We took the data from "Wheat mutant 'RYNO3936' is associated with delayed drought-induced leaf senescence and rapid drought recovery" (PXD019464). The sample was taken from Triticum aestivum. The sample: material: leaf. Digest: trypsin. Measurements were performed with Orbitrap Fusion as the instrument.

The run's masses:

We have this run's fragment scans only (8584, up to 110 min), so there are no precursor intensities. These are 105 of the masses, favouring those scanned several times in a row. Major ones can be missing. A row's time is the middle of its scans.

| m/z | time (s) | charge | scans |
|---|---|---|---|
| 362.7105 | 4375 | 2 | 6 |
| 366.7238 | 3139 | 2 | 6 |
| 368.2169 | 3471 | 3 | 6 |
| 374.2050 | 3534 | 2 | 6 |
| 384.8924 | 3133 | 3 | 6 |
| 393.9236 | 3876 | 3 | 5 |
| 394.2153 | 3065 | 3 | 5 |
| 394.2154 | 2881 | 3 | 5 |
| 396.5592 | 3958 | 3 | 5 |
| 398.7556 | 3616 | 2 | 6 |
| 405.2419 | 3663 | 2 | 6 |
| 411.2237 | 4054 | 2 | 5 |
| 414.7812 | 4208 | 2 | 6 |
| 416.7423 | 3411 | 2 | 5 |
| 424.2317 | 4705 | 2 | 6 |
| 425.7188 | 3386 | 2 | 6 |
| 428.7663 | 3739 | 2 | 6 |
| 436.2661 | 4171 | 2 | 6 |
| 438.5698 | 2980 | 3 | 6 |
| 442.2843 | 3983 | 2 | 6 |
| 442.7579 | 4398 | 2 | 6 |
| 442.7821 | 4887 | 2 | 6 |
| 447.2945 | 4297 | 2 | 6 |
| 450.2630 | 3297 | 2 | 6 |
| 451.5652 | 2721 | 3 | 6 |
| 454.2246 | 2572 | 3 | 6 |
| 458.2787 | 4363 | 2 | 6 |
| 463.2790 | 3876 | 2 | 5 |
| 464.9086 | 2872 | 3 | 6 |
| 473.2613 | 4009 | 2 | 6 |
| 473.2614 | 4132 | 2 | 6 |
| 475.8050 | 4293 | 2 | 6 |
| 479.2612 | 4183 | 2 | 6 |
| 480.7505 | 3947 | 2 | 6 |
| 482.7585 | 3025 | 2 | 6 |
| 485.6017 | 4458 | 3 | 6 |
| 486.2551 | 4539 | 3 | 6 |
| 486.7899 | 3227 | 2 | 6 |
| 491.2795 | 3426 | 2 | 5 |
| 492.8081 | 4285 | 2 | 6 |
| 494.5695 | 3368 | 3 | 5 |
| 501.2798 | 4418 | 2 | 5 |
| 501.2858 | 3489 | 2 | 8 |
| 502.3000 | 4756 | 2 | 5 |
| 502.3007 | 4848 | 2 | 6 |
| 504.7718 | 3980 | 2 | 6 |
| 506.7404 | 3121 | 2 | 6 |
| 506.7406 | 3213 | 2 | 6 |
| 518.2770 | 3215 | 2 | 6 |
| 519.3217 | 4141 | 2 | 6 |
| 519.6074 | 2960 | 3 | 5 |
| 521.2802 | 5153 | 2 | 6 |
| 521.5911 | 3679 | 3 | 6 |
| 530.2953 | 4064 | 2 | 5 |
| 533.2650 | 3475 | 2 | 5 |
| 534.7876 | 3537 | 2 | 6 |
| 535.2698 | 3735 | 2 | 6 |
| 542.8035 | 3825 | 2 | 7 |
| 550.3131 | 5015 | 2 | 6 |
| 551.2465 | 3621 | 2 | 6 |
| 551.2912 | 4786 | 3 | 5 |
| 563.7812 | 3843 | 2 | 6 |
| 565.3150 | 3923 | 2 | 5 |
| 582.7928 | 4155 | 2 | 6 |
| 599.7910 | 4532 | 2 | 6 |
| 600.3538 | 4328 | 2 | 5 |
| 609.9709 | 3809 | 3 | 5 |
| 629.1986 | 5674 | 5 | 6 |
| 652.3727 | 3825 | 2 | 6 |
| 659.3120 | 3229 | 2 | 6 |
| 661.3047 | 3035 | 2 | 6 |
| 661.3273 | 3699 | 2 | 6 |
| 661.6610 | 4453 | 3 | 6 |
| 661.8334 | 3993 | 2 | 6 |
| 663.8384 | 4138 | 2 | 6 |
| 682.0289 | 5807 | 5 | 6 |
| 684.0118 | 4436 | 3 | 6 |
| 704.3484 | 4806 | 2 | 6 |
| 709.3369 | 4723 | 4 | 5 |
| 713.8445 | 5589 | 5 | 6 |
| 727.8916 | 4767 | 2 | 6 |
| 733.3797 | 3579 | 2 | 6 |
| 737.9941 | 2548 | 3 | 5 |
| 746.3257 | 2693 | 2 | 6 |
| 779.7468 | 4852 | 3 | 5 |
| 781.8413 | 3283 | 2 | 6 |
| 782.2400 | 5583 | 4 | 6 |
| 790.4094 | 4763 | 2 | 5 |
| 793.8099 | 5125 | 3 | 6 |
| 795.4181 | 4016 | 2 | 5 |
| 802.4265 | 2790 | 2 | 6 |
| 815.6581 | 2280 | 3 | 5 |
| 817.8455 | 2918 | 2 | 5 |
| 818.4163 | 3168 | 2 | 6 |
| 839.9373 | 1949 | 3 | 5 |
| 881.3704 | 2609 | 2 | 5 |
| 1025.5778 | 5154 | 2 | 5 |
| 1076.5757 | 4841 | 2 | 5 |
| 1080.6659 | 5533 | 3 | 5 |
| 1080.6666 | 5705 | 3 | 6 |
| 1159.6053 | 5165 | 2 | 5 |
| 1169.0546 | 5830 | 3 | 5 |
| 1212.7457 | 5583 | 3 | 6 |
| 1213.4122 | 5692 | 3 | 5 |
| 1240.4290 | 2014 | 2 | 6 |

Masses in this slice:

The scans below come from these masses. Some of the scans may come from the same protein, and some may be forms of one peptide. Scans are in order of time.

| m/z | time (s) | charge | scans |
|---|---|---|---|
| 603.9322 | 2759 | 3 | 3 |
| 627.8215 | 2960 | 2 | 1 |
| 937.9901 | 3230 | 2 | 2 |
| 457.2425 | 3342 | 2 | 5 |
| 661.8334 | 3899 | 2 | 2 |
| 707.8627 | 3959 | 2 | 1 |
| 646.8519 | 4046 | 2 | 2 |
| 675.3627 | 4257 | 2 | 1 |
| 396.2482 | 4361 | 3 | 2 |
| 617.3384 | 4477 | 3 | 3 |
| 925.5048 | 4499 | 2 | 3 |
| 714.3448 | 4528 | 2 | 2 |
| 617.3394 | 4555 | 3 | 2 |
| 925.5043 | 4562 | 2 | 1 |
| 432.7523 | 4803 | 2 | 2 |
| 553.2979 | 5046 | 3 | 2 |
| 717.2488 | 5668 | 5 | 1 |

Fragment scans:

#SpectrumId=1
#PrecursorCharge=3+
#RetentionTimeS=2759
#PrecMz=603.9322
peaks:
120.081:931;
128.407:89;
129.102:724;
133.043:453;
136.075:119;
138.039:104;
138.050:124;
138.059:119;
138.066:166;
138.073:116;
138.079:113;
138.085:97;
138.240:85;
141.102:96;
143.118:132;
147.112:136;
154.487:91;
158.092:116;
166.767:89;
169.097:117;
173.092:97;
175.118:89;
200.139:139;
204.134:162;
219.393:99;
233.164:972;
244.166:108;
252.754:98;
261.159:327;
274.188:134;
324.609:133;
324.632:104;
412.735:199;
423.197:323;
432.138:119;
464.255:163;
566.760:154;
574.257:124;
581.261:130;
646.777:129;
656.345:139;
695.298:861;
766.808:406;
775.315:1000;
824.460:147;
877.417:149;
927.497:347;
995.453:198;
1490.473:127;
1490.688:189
Assigned peaks:
y1	147.112
y2	204.134
y9	995.453
y10++	566.760
y11++	646.777
y12++	695.298
y13++	775.315
b2	261.159
y1-H2O	129.102
y13-NH3++	766.808
a2	233.164
imm F	120.081
imm C(cam)	133.043
imm Y	136.075
Hits: {"FLC[Carbamidomethyl]PC[Carbamidomethyl]HGSQYNNQGK": "99%"}
Source protein: Cytochrome b6-f complex iron-sulfur subunit, chloroplastic (petC, Q7X9A6)

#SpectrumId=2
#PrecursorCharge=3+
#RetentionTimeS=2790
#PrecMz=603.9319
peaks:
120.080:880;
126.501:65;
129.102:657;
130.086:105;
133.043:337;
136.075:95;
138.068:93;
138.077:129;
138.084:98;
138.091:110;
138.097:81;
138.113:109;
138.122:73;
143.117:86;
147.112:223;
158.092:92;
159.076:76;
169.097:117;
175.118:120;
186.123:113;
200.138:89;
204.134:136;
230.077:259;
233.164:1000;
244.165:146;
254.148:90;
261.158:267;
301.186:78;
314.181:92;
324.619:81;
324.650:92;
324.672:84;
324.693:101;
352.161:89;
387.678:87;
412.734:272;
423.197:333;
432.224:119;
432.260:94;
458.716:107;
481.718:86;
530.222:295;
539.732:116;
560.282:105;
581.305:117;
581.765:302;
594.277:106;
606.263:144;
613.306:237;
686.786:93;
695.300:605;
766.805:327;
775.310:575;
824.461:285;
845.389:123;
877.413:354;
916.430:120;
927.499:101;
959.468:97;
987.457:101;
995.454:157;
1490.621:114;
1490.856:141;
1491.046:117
Same precursor as scan 1. Shared peaks include scan 1's b2, y1, y2, y9, y12++ and y13++.
Assigned peaks:
y1	147.112
y2	204.134
y5	560.282
y9	995.454
y12++	695.300
y13++	775.310
b2	261.158
y1-H2O	129.102
y1-NH3	130.086
y2-H2O	186.123
y3-H2O	314.181
y12-NH3++	686.786
y13-NH3++	766.805
a2	233.164
imm F	120.080
imm C(cam)	133.043
imm Y	136.075
Hits: {"FLC[Carbamidomethyl]PC[Carbamidomethyl]HGSQYNNQGK": "90%"}
Source protein: Cytochrome b6-f complex iron-sulfur subunit, chloroplastic (petC, Q7X9A6)

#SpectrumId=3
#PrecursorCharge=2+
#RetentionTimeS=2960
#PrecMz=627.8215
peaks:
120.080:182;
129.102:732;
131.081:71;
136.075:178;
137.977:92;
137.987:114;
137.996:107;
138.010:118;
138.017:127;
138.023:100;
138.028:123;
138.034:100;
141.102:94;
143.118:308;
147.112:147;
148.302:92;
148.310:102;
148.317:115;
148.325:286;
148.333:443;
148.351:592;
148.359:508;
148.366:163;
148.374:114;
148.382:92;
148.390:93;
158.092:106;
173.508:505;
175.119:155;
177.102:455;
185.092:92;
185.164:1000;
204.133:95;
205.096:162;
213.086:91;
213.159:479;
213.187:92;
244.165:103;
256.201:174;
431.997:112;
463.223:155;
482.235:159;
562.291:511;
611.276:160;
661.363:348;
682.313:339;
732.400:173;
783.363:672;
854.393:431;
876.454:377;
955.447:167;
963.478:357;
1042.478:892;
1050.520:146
Assigned peaks:
y1	175.119
y4	482.235
y5	611.276
y6	682.313
y7	783.363
y8	854.393
y9	955.447
y10	1042.478
b2	213.159
y1-NH3	158.092
a2	185.164
imm Y	136.075
Hits: {"VLSTATAEYSGR": "99%"}
Source protein: PsbP C-terminal domain-containing protein (CAMPLR22A2D_LOCUS3538, A0A9R1JH13)

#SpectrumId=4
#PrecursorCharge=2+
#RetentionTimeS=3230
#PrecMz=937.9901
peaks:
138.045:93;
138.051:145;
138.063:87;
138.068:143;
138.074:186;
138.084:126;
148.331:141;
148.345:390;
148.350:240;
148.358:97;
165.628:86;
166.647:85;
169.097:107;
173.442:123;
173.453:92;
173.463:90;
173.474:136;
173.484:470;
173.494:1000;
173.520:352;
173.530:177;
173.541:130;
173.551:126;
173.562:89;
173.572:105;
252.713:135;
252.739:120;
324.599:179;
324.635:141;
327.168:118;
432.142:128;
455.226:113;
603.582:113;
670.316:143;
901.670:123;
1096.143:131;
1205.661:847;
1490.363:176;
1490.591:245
Assigned peaks:
y13	1205.661
b2	169.097
b4	327.168
b5	455.226
b7	670.316
Hits: {"APASQSQPATPPAPVASAAR": "60%"}
Source protein: Ubiquitin receptor RAD23 (LOC123149972, A0A3B6RGD2), if the peptide is right

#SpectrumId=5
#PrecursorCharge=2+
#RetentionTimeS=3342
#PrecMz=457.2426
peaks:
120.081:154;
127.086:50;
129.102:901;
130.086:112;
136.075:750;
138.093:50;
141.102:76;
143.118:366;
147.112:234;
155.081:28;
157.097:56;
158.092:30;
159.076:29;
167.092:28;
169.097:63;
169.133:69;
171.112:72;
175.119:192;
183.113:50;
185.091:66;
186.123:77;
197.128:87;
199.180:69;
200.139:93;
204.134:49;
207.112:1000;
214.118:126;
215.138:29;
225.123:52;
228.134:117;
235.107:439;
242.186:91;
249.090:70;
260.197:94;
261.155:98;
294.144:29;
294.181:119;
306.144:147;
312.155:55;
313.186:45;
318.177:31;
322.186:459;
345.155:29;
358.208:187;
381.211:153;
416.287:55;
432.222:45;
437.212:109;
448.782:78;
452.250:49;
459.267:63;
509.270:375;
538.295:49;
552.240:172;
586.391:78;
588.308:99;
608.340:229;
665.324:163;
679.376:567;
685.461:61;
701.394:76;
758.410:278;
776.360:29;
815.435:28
Assigned peaks:
y1	147.112
y2	294.181
y3	381.211
y4	452.250
y5	509.270
y6	608.340
y7	679.376
b2	235.107
b3	306.144
y1-H2O	129.102
y1-NH3	130.086
a2	207.112
int. AV-CO	143.118
int. VG	157.097
int. AS	159.076
int. AV	171.112
int. AVG	228.134
imm F	120.081
imm Y	136.075
Hits: {"AYAVGASFK": "99%"}
Source protein: Thylakoid lumenal 17.4 kDa protein, chloroplastic (LOC123181212, A0A3B5ZUD0)

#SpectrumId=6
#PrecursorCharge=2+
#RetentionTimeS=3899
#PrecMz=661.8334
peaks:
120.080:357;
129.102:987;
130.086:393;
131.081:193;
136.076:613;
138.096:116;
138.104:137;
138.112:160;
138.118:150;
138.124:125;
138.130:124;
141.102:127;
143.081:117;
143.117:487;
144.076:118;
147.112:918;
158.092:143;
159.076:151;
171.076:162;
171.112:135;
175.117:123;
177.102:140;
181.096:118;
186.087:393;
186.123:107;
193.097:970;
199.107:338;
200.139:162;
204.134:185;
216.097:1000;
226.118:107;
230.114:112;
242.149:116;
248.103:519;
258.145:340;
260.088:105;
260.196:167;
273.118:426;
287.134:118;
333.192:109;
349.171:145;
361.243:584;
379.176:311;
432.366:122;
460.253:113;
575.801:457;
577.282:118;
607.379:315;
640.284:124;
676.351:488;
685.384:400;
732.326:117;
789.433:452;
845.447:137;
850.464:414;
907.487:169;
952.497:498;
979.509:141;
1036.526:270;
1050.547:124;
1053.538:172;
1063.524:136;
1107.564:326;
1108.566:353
Assigned peaks:
y1	147.112
y3	349.171
y5	577.282
y6	676.351
y7	789.433
y8	952.497
y9	1053.538
y10++	575.801
b8	845.447
y1-H2O	129.102
y1-NH3	130.086
y9-NH3	1036.526
imm Y	136.076
Hits: {"GDPTYLVVESDK": "90%"}
Source protein: Cytochrome b6-f complex iron-sulfur subunit, chloroplastic (petC, Q7X9A6)

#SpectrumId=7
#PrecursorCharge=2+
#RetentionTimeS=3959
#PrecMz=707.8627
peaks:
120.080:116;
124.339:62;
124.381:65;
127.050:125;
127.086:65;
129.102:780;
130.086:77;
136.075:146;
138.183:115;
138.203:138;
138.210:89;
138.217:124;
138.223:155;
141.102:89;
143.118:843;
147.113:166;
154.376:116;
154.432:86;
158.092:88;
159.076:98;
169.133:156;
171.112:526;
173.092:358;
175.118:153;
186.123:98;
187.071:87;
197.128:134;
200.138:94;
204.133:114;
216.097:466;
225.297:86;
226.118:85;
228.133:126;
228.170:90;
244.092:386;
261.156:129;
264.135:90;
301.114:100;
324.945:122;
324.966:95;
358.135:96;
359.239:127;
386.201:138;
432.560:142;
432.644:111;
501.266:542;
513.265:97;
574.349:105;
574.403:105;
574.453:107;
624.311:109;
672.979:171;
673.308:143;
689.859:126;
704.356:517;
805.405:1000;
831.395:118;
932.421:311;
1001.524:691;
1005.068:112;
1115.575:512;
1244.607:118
Assigned peaks:
y1	175.118
y3	359.239
y6	704.356
y7	805.405
y9	1001.524
y9++	501.266
y11	1115.575
y12	1244.607
b2	171.112
y1-NH3	158.092
a2	143.118
int. EG-CO	159.076
int. PV-CO	169.133
int. EG	187.071
int. PV	197.128
int. EGG	244.092
Hits: {"GLEGGPVTTEDALR": "99%"}
Source protein: NAD(P)-binding domain-containing protein (LOC123070463, A0A9R1FK39)

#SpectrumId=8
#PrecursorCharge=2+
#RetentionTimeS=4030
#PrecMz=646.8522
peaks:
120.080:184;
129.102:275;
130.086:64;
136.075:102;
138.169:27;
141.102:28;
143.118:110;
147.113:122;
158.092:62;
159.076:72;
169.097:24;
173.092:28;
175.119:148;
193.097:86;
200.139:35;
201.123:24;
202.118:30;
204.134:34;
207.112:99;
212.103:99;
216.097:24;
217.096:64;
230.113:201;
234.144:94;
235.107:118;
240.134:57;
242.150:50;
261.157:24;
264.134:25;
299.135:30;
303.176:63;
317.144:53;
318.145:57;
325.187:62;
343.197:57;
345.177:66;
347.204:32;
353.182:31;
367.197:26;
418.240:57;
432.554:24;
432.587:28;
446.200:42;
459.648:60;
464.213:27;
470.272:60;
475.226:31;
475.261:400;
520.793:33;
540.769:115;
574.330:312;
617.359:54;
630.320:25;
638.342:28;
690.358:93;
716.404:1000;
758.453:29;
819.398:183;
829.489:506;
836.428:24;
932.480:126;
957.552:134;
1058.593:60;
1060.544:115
Assigned peaks:
y1	175.119
y3	347.204
y4	418.240
y5	475.261
y6	574.330
y8	716.404
y9	829.489
y10	957.552
y11	1058.593
b2	235.107
b4	464.213
y1-NH3	158.092
y10-H2O++	470.272
y11-H2O++	520.793
b2-H2O	217.096
b3-H2O	318.145
b4-H2O	446.200
b6-H2O	630.320
a2	207.112
precursor-NH3++	638.342
int. AT	173.092
int. TQ-CO	202.118
int. TQ-H2O	212.103
int. TQ	230.113
int. QL	242.150
int. STQ-H2O	299.135
int. STQ	317.144
int. TQL-H2O	325.187
int. TQL	343.197
imm F	120.080
Hits: {"FSTQLAAVGATAR": "99%"}
Source protein: NAD(P)-binding domain-containing protein (LOC123070463, A0A9R1FK39)

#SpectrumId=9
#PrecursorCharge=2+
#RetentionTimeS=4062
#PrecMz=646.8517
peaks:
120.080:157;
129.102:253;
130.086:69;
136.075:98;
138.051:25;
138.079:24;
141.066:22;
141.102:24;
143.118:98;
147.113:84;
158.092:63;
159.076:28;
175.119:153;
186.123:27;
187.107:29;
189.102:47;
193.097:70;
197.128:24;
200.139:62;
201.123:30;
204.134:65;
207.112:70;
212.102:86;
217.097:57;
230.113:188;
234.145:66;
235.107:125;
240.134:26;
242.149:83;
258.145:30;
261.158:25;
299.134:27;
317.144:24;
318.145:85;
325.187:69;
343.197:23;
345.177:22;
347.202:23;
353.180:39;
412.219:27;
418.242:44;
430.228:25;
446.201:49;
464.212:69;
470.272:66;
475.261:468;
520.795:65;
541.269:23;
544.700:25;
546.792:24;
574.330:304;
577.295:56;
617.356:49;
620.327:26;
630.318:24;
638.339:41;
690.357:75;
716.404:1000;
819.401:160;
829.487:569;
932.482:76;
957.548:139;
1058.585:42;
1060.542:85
The same precursor as scan 8. Recurring here: scan 8's y3, y4, y5, y6, y8, y9, y10 and y11.
Assigned peaks:
y1	175.119
y3	347.202
y4	418.242
y5	475.261
y6	574.330
y8	716.404
y9	829.487
y10	957.548
y11	1058.585
b2	235.107
b4	464.212
b5	577.295
y1-NH3	158.092
y10-H2O++	470.272
y11-H2O++	520.795
b2-H2O	217.097
b3-H2O	318.145
b4-H2O	446.201
b6-H2O	630.318
a2	207.112
precursor-NH3++	638.339
int. TQ-H2O	212.102
int. TQ	230.113
int. QL	242.149
int. STQ-H2O	299.134
int. STQ	317.144
int. TQL-H2O	325.187
int. TQL	343.197
int. STQL	430.228
imm F	120.080
Hits: {"FSTQLAAVGATAR": "99%"}
Source protein: NAD(P)-binding domain-containing protein (LOC123070463, A0A9R1FK39)

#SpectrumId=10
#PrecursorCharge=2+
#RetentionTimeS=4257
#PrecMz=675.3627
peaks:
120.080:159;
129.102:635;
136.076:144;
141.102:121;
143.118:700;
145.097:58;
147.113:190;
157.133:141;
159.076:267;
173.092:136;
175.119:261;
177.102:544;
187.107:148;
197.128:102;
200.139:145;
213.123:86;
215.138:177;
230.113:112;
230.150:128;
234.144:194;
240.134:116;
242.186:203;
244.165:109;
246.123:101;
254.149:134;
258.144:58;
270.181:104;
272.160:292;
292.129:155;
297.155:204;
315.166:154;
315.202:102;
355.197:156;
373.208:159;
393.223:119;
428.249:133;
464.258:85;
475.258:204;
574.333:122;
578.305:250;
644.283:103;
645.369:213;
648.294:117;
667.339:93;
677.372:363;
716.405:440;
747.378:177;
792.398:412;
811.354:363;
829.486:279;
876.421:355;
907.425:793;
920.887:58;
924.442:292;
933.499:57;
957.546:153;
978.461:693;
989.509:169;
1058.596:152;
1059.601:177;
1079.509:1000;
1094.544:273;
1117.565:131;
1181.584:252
Against scan 8, the neutral mass is about 57.02 Da heavier. The peaks in common include that scan's y1, y5, y6, y8, y9, y10 and y11. Moved by the same mass: that scan's b2 to 292.129.
Assigned peaks:
y1	175.119
y5	475.258
y6	574.333
y7	645.369
y8	716.405
y9	829.486
y10	957.546
y11	1058.596
b2	292.129
a1	177.102
imm F	120.080
y11 isotope	1059.601
Hits: {"[Carbamidomethyl]-FSTQLAAVGATAR": "60%"}
Source protein: NAD(P)-binding domain-containing protein (LOC123070463, A0A9R1FK39), if the peptide is right

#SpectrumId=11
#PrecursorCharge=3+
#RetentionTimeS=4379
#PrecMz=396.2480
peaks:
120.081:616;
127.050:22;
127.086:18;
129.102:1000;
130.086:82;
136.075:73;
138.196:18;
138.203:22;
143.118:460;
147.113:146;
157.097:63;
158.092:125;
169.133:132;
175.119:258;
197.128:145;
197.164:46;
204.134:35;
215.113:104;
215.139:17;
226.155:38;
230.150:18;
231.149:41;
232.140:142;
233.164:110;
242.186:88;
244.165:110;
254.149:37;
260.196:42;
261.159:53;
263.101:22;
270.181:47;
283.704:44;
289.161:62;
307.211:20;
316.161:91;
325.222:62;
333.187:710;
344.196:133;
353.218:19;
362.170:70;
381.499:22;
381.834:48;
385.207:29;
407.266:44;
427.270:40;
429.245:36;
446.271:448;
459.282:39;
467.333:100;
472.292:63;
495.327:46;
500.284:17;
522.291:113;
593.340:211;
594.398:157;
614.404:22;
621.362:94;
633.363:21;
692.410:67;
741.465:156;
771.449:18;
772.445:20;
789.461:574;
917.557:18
Assigned peaks:
y1	175.119
y2	232.140
y3	333.187
y4	446.271
y5	593.340
y6	692.410
y7	789.461
y8	917.557
y8++	459.282
b2	157.097
b3	270.181
b5	495.327
b6	594.398
b7	741.465
y1-NH3	158.092
y2-NH3	215.113
y3-NH3	316.161
y4-NH3	429.245
y7-H2O	771.449
a2	129.102
a3	242.186
a5	467.333
int. PV-CO	169.133
int. PV	197.128
int. IT	215.139
int. KP	226.155
int. FI-CO	233.164
int. FI	261.159
int. KPV	325.222
int. PVF	344.196
int. KPVF	472.292
imm F	120.081
Hits: {"VGIKPVFITGR": "50%", "VGIKPVFLTGR": "50%"}
Source protein: Acid phosphatase (CFC21_055123, A0A9R1K9Q4)

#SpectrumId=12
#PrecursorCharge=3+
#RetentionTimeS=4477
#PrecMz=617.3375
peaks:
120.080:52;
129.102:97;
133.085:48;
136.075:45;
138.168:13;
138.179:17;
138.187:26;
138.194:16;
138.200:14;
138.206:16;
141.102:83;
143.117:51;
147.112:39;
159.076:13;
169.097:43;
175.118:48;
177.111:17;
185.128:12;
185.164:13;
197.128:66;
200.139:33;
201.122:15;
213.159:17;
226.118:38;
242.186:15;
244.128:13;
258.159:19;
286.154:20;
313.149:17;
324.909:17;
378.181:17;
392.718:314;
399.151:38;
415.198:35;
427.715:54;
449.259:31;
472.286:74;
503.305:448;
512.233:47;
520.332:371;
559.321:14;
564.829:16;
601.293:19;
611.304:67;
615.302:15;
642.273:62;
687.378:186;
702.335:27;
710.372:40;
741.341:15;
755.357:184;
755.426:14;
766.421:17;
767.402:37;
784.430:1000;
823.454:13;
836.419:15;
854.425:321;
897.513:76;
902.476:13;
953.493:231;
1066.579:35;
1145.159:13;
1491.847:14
Assigned peaks:
y1	175.118
y4	472.286
y5	559.321
y7	687.378
y8	784.430
y8++	392.718
y9	897.513
y9++	449.259
b2	244.128
b6	642.273
b7	755.357
b7++	378.181
b8	854.425
b8++	427.715
b9	953.493
b10	1066.579
y2-H2O	258.159
y8-H2O	766.421
y8-NH3	767.402
b2-H2O	226.118
b8-H2O	836.419
int. PA-CO	141.102
int. PA	169.097
int. IV-CO	185.164
int. PV	197.128
int. VT	201.122
int. IV	213.159
int. PAGS	313.149
int. PDAD	399.151
int. PDADI	512.233
int. PDADIV	611.304
Hits: {"DKPDADIVVLPAGSPVTR": "99%"}
Source protein: Subtilisin-chymotrypsin inhibitor-2A (CFC21_004962, A0A9R1INK6)

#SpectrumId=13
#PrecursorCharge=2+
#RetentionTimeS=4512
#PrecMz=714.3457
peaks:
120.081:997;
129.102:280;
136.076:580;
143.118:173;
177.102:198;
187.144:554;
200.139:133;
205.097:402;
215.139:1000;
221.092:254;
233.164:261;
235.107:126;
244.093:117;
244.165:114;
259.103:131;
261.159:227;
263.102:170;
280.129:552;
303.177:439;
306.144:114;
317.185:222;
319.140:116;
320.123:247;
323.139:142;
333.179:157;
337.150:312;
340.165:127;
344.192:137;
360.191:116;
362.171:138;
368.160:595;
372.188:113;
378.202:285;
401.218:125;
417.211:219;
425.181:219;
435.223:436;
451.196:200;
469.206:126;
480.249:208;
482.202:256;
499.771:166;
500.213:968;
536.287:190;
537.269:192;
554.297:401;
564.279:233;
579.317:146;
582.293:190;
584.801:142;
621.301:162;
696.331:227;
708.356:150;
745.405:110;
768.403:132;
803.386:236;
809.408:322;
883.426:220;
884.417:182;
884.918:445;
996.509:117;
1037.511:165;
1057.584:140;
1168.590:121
Assigned peaks:
y4	480.249
y5	579.317
y6	708.356
y7	809.408
y9	1037.511
b2	263.102
b3	320.123
y1-H2O	129.102
y7-CH4SO	745.405
a2	235.107
imm F	120.081
Hits: {"FDGADLTEVVM[Oxidation]SK": "85%"}
Source protein: Thylakoid lumenal 17.4 kDa protein, chloroplastic (LOC123181212, A0A3B5ZUD0)

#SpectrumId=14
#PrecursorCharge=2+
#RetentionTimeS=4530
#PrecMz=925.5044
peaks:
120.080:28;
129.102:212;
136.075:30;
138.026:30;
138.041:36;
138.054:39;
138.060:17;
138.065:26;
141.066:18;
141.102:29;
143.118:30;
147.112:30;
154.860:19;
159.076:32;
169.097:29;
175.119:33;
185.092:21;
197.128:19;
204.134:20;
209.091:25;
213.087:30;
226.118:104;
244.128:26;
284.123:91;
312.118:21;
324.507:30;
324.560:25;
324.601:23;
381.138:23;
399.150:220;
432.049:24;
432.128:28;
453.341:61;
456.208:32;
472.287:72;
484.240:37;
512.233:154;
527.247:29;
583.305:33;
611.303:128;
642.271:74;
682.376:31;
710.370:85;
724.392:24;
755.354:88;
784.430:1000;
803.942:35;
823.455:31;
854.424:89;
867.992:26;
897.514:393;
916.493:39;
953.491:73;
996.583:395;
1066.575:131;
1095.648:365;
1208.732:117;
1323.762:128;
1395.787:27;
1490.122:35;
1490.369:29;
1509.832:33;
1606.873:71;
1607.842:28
The same neutral mass as scan 12, in a different charge state. The peaks in common include scan 12's b7, b8, b9, b10, y1, y4, y8 and y9.
Assigned peaks:
y1	175.119
y4	472.287
y8	784.430
y9	897.514
y10	996.583
y11	1095.648
y12	1208.732
y13	1323.762
y15	1509.832
y16	1606.873
y16++	803.942
y17++	867.992
b2	244.128
b4	456.208
b5	527.247
b6	642.271
b7	755.354
b8	854.424
b9	953.491
b10	1066.575
b2-H2O	226.118
precursor-H2O++	916.493
int. PA-CO	141.102
int. PA	169.097
int. SP	185.092
int. PV	197.128
int. PD	213.087
int. PDA	284.123
int. PDAD	399.150
int. PDADI	512.233
int. PDADIV	611.303
Hits: {"DKPDADIVVLPAGSPVTR": "99%"}
Source protein: Subtilisin-chymotrypsin inhibitor-2A (CFC21_004962, A0A9R1INK6)

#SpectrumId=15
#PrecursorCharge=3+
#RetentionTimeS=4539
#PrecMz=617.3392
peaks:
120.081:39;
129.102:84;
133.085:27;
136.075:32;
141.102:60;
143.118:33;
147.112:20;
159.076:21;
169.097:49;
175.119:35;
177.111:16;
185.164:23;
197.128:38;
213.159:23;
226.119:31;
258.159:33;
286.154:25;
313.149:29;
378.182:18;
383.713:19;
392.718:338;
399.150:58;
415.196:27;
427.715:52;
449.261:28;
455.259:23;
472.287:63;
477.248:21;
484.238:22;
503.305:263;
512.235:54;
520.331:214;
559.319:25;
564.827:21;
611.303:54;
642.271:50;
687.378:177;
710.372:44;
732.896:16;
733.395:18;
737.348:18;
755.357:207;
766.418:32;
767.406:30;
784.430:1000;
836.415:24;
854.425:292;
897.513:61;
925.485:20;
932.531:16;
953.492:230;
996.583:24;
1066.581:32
The same neutral mass as scan 14, in a different charge state and at about the same time. Recurring here: that scan's b8, b9, b10, y1, y4, y8, y9 and y10.
Assigned peaks:
y1	175.119
y4	472.287
y5	559.319
y7	687.378
y8	784.430
y8++	392.718
y9	897.513
y9++	449.261
y10	996.583
b6	642.271
b7	755.357
b7++	378.182
b8	854.425
b8++	427.715
b9	953.492
b9++	477.248
b10	1066.581
y2-H2O	258.159
y4-NH3	455.259
y8-H2O	766.418
y8-NH3	767.406
y8-H2O++	383.713
b2-H2O	226.119
b7-H2O	737.348
b8-H2O	836.415
int. PA-CO	141.102
int. PA	169.097
int. IV-CO	185.164
int. PV	197.128
int. IV	213.159
int. PAGS	313.149
int. PDAD	399.150
int. PDADI	512.235
int. PDADIV	611.303
Hits: {"DKPDADIVVLPAGSPVTR": "99%"}
Source protein: Subtilisin-chymotrypsin inhibitor-2A (CFC21_004962, A0A9R1INK6)

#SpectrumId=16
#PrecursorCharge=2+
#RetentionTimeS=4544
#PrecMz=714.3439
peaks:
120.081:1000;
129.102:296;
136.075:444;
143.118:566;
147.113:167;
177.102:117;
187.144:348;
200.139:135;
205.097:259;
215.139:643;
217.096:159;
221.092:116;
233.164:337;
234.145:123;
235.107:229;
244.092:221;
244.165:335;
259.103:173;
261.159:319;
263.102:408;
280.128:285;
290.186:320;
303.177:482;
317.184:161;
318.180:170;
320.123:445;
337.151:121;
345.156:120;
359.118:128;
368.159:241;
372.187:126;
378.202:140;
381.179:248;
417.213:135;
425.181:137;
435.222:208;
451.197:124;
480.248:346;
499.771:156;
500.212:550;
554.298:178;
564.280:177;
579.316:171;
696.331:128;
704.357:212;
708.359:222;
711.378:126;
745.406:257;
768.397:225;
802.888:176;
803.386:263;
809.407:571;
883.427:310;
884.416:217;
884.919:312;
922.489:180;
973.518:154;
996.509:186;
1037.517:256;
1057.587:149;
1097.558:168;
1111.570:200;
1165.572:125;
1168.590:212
Same precursor as scan 13. The peaks in common include scan 13's b2, b3, y4, y5, y6, y7 and y9.
Assigned peaks:
y1	147.113
y2	234.145
y3	381.179
y4	480.248
y5	579.316
y6	708.359
y7	809.407
y8	922.489
y9	1037.517
y11	1165.572
b2	263.102
b3	320.123
y1-H2O	129.102
y7-CH4SO	745.406
y9-CH4SO	973.518
a2	235.107
int. DGA	244.092
int. DGAD	359.118
imm F	120.081
Hits: {"FDGADLTEVVM[Oxidation]SK": "90%"}
Source protein: Thylakoid lumenal 17.4 kDa protein, chloroplastic (LOC123181212, A0A3B5ZUD0)

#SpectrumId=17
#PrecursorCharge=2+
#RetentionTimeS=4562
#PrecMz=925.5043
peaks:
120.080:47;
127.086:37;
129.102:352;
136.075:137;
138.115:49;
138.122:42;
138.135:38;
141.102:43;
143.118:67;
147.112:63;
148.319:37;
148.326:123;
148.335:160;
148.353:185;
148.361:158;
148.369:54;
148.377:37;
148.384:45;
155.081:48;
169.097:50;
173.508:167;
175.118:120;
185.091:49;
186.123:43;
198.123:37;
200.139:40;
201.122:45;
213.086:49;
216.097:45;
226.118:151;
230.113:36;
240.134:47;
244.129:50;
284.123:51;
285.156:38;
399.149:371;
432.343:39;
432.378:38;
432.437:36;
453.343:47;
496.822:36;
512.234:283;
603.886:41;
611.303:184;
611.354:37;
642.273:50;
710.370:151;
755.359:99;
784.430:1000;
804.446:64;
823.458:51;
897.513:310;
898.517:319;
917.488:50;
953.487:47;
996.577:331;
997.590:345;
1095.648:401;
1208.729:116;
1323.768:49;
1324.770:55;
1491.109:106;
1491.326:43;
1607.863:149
Same precursor as scan 14. Recurring here: that scan's b9, y1, y8, y9, y10, y11, y12 and y13.
Assigned peaks:
y1	175.118
y8	784.430
y9	897.513
y10	996.577
y11	1095.648
y12	1208.729
y13	1323.768
b2	244.129
b6	642.273
b7	755.359
b9	953.487
b2-H2O	226.118
int. AGS	216.097
int. PDA	284.123
int. PDAD	399.149
int. PDADI	512.234
int. PDADIV	611.303
y9 isotope	898.517
y13 isotope	1324.770
Hits: {"DKPDADIVVLPAGSPVTR": "90%"}
Source protein: Subtilisin-chymotrypsin inhibitor-2A (CFC21_004962, A0A9R1INK6)

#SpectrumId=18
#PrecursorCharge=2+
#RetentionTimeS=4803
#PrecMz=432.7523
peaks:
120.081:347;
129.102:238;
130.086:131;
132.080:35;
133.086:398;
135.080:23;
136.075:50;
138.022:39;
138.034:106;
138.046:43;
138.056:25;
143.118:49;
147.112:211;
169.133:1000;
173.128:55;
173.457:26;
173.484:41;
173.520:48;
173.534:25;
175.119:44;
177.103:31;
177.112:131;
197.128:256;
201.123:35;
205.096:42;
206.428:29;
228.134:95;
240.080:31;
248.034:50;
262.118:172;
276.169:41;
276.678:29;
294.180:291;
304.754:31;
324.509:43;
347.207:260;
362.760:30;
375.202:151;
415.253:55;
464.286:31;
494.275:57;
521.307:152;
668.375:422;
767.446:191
Assigned peaks:
y1	147.112
y2	294.180
y4	464.286
y5	521.307
y6	668.375
y7	767.446
b2	197.128
y1-H2O	129.102
y1-NH3	130.086
y2-H2O	276.169
a2	169.133
int. FG-CO	177.103
int. FG	205.096
int. GGL	228.134
int. FGG	262.118
int. FGGL	375.202
imm F	120.081
Hits: {"PVFGGLFK": "99%"}
Source protein: NAD(P)-binding domain-containing protein (LOC123070463, A0A9R1FK39)

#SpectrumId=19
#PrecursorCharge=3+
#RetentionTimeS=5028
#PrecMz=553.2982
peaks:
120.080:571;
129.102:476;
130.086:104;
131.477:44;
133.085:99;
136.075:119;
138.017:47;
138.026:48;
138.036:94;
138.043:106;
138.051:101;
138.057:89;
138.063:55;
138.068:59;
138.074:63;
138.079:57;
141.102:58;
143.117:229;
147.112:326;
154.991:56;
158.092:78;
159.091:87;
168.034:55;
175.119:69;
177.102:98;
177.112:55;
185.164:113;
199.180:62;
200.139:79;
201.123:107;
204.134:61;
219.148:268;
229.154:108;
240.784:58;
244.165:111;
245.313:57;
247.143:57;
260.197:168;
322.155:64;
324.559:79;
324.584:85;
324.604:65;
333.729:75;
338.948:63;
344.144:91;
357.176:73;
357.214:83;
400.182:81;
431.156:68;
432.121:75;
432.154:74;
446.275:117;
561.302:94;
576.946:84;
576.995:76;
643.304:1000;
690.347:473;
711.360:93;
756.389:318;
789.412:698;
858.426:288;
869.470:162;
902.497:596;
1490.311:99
Assigned peaks:
y1	147.112
y2	260.197
y3	446.275
y4	561.302
y5	690.347
y6	789.412
y7	902.497
b3	357.214
b6	643.304
b6++	322.155
b7	756.389
b8	869.470
y1-H2O	129.102
y1-NH3	130.086
int. VED	344.144
int. LGND	400.182
int. EDW	431.156
imm W	159.091
Hits: {"DKLGNDILVEDWLK": "99%"}
Source protein: Cytochrome b6-f complex iron-sulfur subunit, chloroplastic (petC, Q7X9A6)

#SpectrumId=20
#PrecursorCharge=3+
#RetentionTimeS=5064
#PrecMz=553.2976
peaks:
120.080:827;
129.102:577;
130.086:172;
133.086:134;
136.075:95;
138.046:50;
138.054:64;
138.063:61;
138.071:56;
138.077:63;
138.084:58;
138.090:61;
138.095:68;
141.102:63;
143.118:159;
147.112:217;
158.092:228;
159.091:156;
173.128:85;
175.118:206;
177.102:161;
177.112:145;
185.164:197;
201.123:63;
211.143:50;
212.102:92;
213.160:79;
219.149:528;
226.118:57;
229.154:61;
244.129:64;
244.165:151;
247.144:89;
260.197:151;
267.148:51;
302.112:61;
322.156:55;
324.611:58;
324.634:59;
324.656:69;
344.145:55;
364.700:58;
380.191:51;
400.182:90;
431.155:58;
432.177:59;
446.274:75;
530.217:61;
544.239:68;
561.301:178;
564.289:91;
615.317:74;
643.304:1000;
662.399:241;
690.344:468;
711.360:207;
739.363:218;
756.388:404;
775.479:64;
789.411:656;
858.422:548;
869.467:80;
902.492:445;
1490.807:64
Same precursor as scan 19. Shared peaks include that scan's b8, y1, y2, y3, y4, y5, y6 and y7.
Assigned peaks:
y1	147.112
y2	260.197
y3	446.274
y4	561.301
y5	690.344
y6	789.411
y7	902.492
b2	244.129
b6	643.304
b6++	322.156
b7	756.388
b8	869.467
y1-H2O	129.102
y1-NH3	130.086
b2-H2O	226.118
b7-NH3	739.363
int. LV-CO	185.164
int. LV	213.160
int. DW	302.112
int. VED	344.145
int. LGND	400.182
int. EDW	431.155
int. EDWL	544.239
imm W	159.091
Hits: {"DKLGNDILVEDWLK": "99%"}
Source protein: Cytochrome b6-f complex iron-sulfur subunit, chloroplastic (petC, Q7X9A6)

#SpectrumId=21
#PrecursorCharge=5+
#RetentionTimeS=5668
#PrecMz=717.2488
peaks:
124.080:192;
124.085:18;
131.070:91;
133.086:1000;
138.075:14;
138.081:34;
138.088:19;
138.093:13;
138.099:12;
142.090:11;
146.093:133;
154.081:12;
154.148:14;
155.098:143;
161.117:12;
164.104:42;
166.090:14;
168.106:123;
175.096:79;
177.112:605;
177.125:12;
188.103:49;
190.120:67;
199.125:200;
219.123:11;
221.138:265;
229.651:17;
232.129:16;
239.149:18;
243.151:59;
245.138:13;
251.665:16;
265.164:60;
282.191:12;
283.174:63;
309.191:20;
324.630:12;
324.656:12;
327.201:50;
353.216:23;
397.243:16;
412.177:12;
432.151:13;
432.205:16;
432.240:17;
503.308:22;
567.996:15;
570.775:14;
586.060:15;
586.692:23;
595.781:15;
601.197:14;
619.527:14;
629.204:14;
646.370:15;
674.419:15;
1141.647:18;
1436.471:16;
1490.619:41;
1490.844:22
Assigned peaks: -
Hits: no confident match

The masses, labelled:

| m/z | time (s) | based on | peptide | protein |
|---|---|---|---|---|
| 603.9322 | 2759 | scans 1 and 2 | FLC[Carbamidomethyl]PC[Carbamidomethyl]HGSQYNNQGK | petC |
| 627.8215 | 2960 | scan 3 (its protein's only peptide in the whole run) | VLSTATAEYSGR | PsbP C-terminal domain-containing protein (A0A9R1JH13) (rests on one peptide) |
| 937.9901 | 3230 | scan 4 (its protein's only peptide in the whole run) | APASQSQPATPPAPVASAAR (uncertain) | Ubiquitin receptor RAD23 (A0A3B6RGD2), if the peptide is right (rests on one peptide) |
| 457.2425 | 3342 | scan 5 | AYAVGASFK | Thylakoid lumenal 17.4 kDa protein, chloroplastic (A0A3B5ZUD0) |
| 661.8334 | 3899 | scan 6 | GDPTYLVVESDK | petC |
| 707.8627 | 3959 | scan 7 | GLEGGPVTTEDALR | NAD(P)-binding domain-containing protein (A0A9R1FK39) |
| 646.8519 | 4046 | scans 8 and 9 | FSTQLAAVGATAR | NAD(P)-binding domain-containing protein (A0A9R1FK39) |
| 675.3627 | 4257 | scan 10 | [Carbamidomethyl]-FSTQLAAVGATAR (uncertain) | NAD(P)-binding domain-containing protein (A0A9R1FK39), if the peptide is right |
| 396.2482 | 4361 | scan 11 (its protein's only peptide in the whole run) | VGIKPVFITGR (I or L uncertain) | Acid phosphatase (A0A9R1K9Q4) (rests on one peptide) |
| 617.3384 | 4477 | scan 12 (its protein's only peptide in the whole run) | DKPDADIVVLPAGSPVTR | Subtilisin-chymotrypsin inhibitor-2A (A0A9R1INK6) (rests on one peptide) |
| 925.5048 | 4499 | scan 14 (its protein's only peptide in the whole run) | DKPDADIVVLPAGSPVTR | Subtilisin-chymotrypsin inhibitor-2A (A0A9R1INK6) (rests on one peptide) |
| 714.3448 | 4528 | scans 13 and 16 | FDGADLTEVVM[Oxidation]SK | Thylakoid lumenal 17.4 kDa protein, chloroplastic (A0A3B5ZUD0) |
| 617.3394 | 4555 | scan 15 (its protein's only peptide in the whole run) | DKPDADIVVLPAGSPVTR | Subtilisin-chymotrypsin inhibitor-2A (A0A9R1INK6) (rests on one peptide) |
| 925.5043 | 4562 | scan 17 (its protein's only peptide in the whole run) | DKPDADIVVLPAGSPVTR | Subtilisin-chymotrypsin inhibitor-2A (A0A9R1INK6) (rests on one peptide) |
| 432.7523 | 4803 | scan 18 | PVFGGLFK | NAD(P)-binding domain-containing protein (A0A9R1FK39) |
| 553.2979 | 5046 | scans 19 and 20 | DKLGNDILVEDWLK | petC |
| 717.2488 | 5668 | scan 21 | unknown | - |

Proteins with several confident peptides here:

- Scans 1, 2, 6, 19 and 20: 3 peptides of Cytochrome b6-f complex iron-sulfur subunit, chloroplastic (petC, Q7X9A6). These scans cover residues 101-114, 129-140 and 167-181 of its 222 residues.
- Scans 5, 13 and 16: 2 peptides of Thylakoid lumenal 17.4 kDa protein, chloroplastic (LOC123181212, A0A3B5ZUD0). These scans cover residues 133-154 of its 228 residues.
- Scans 7, 8, 9 and 18: 3 peptides of NAD(P)-binding domain-containing protein (LOC123070463, A0A9R1FK39). These scans cover residues 173-186, 418-430 and 482-489 of its 498 residues. Scan 10 may belong here too.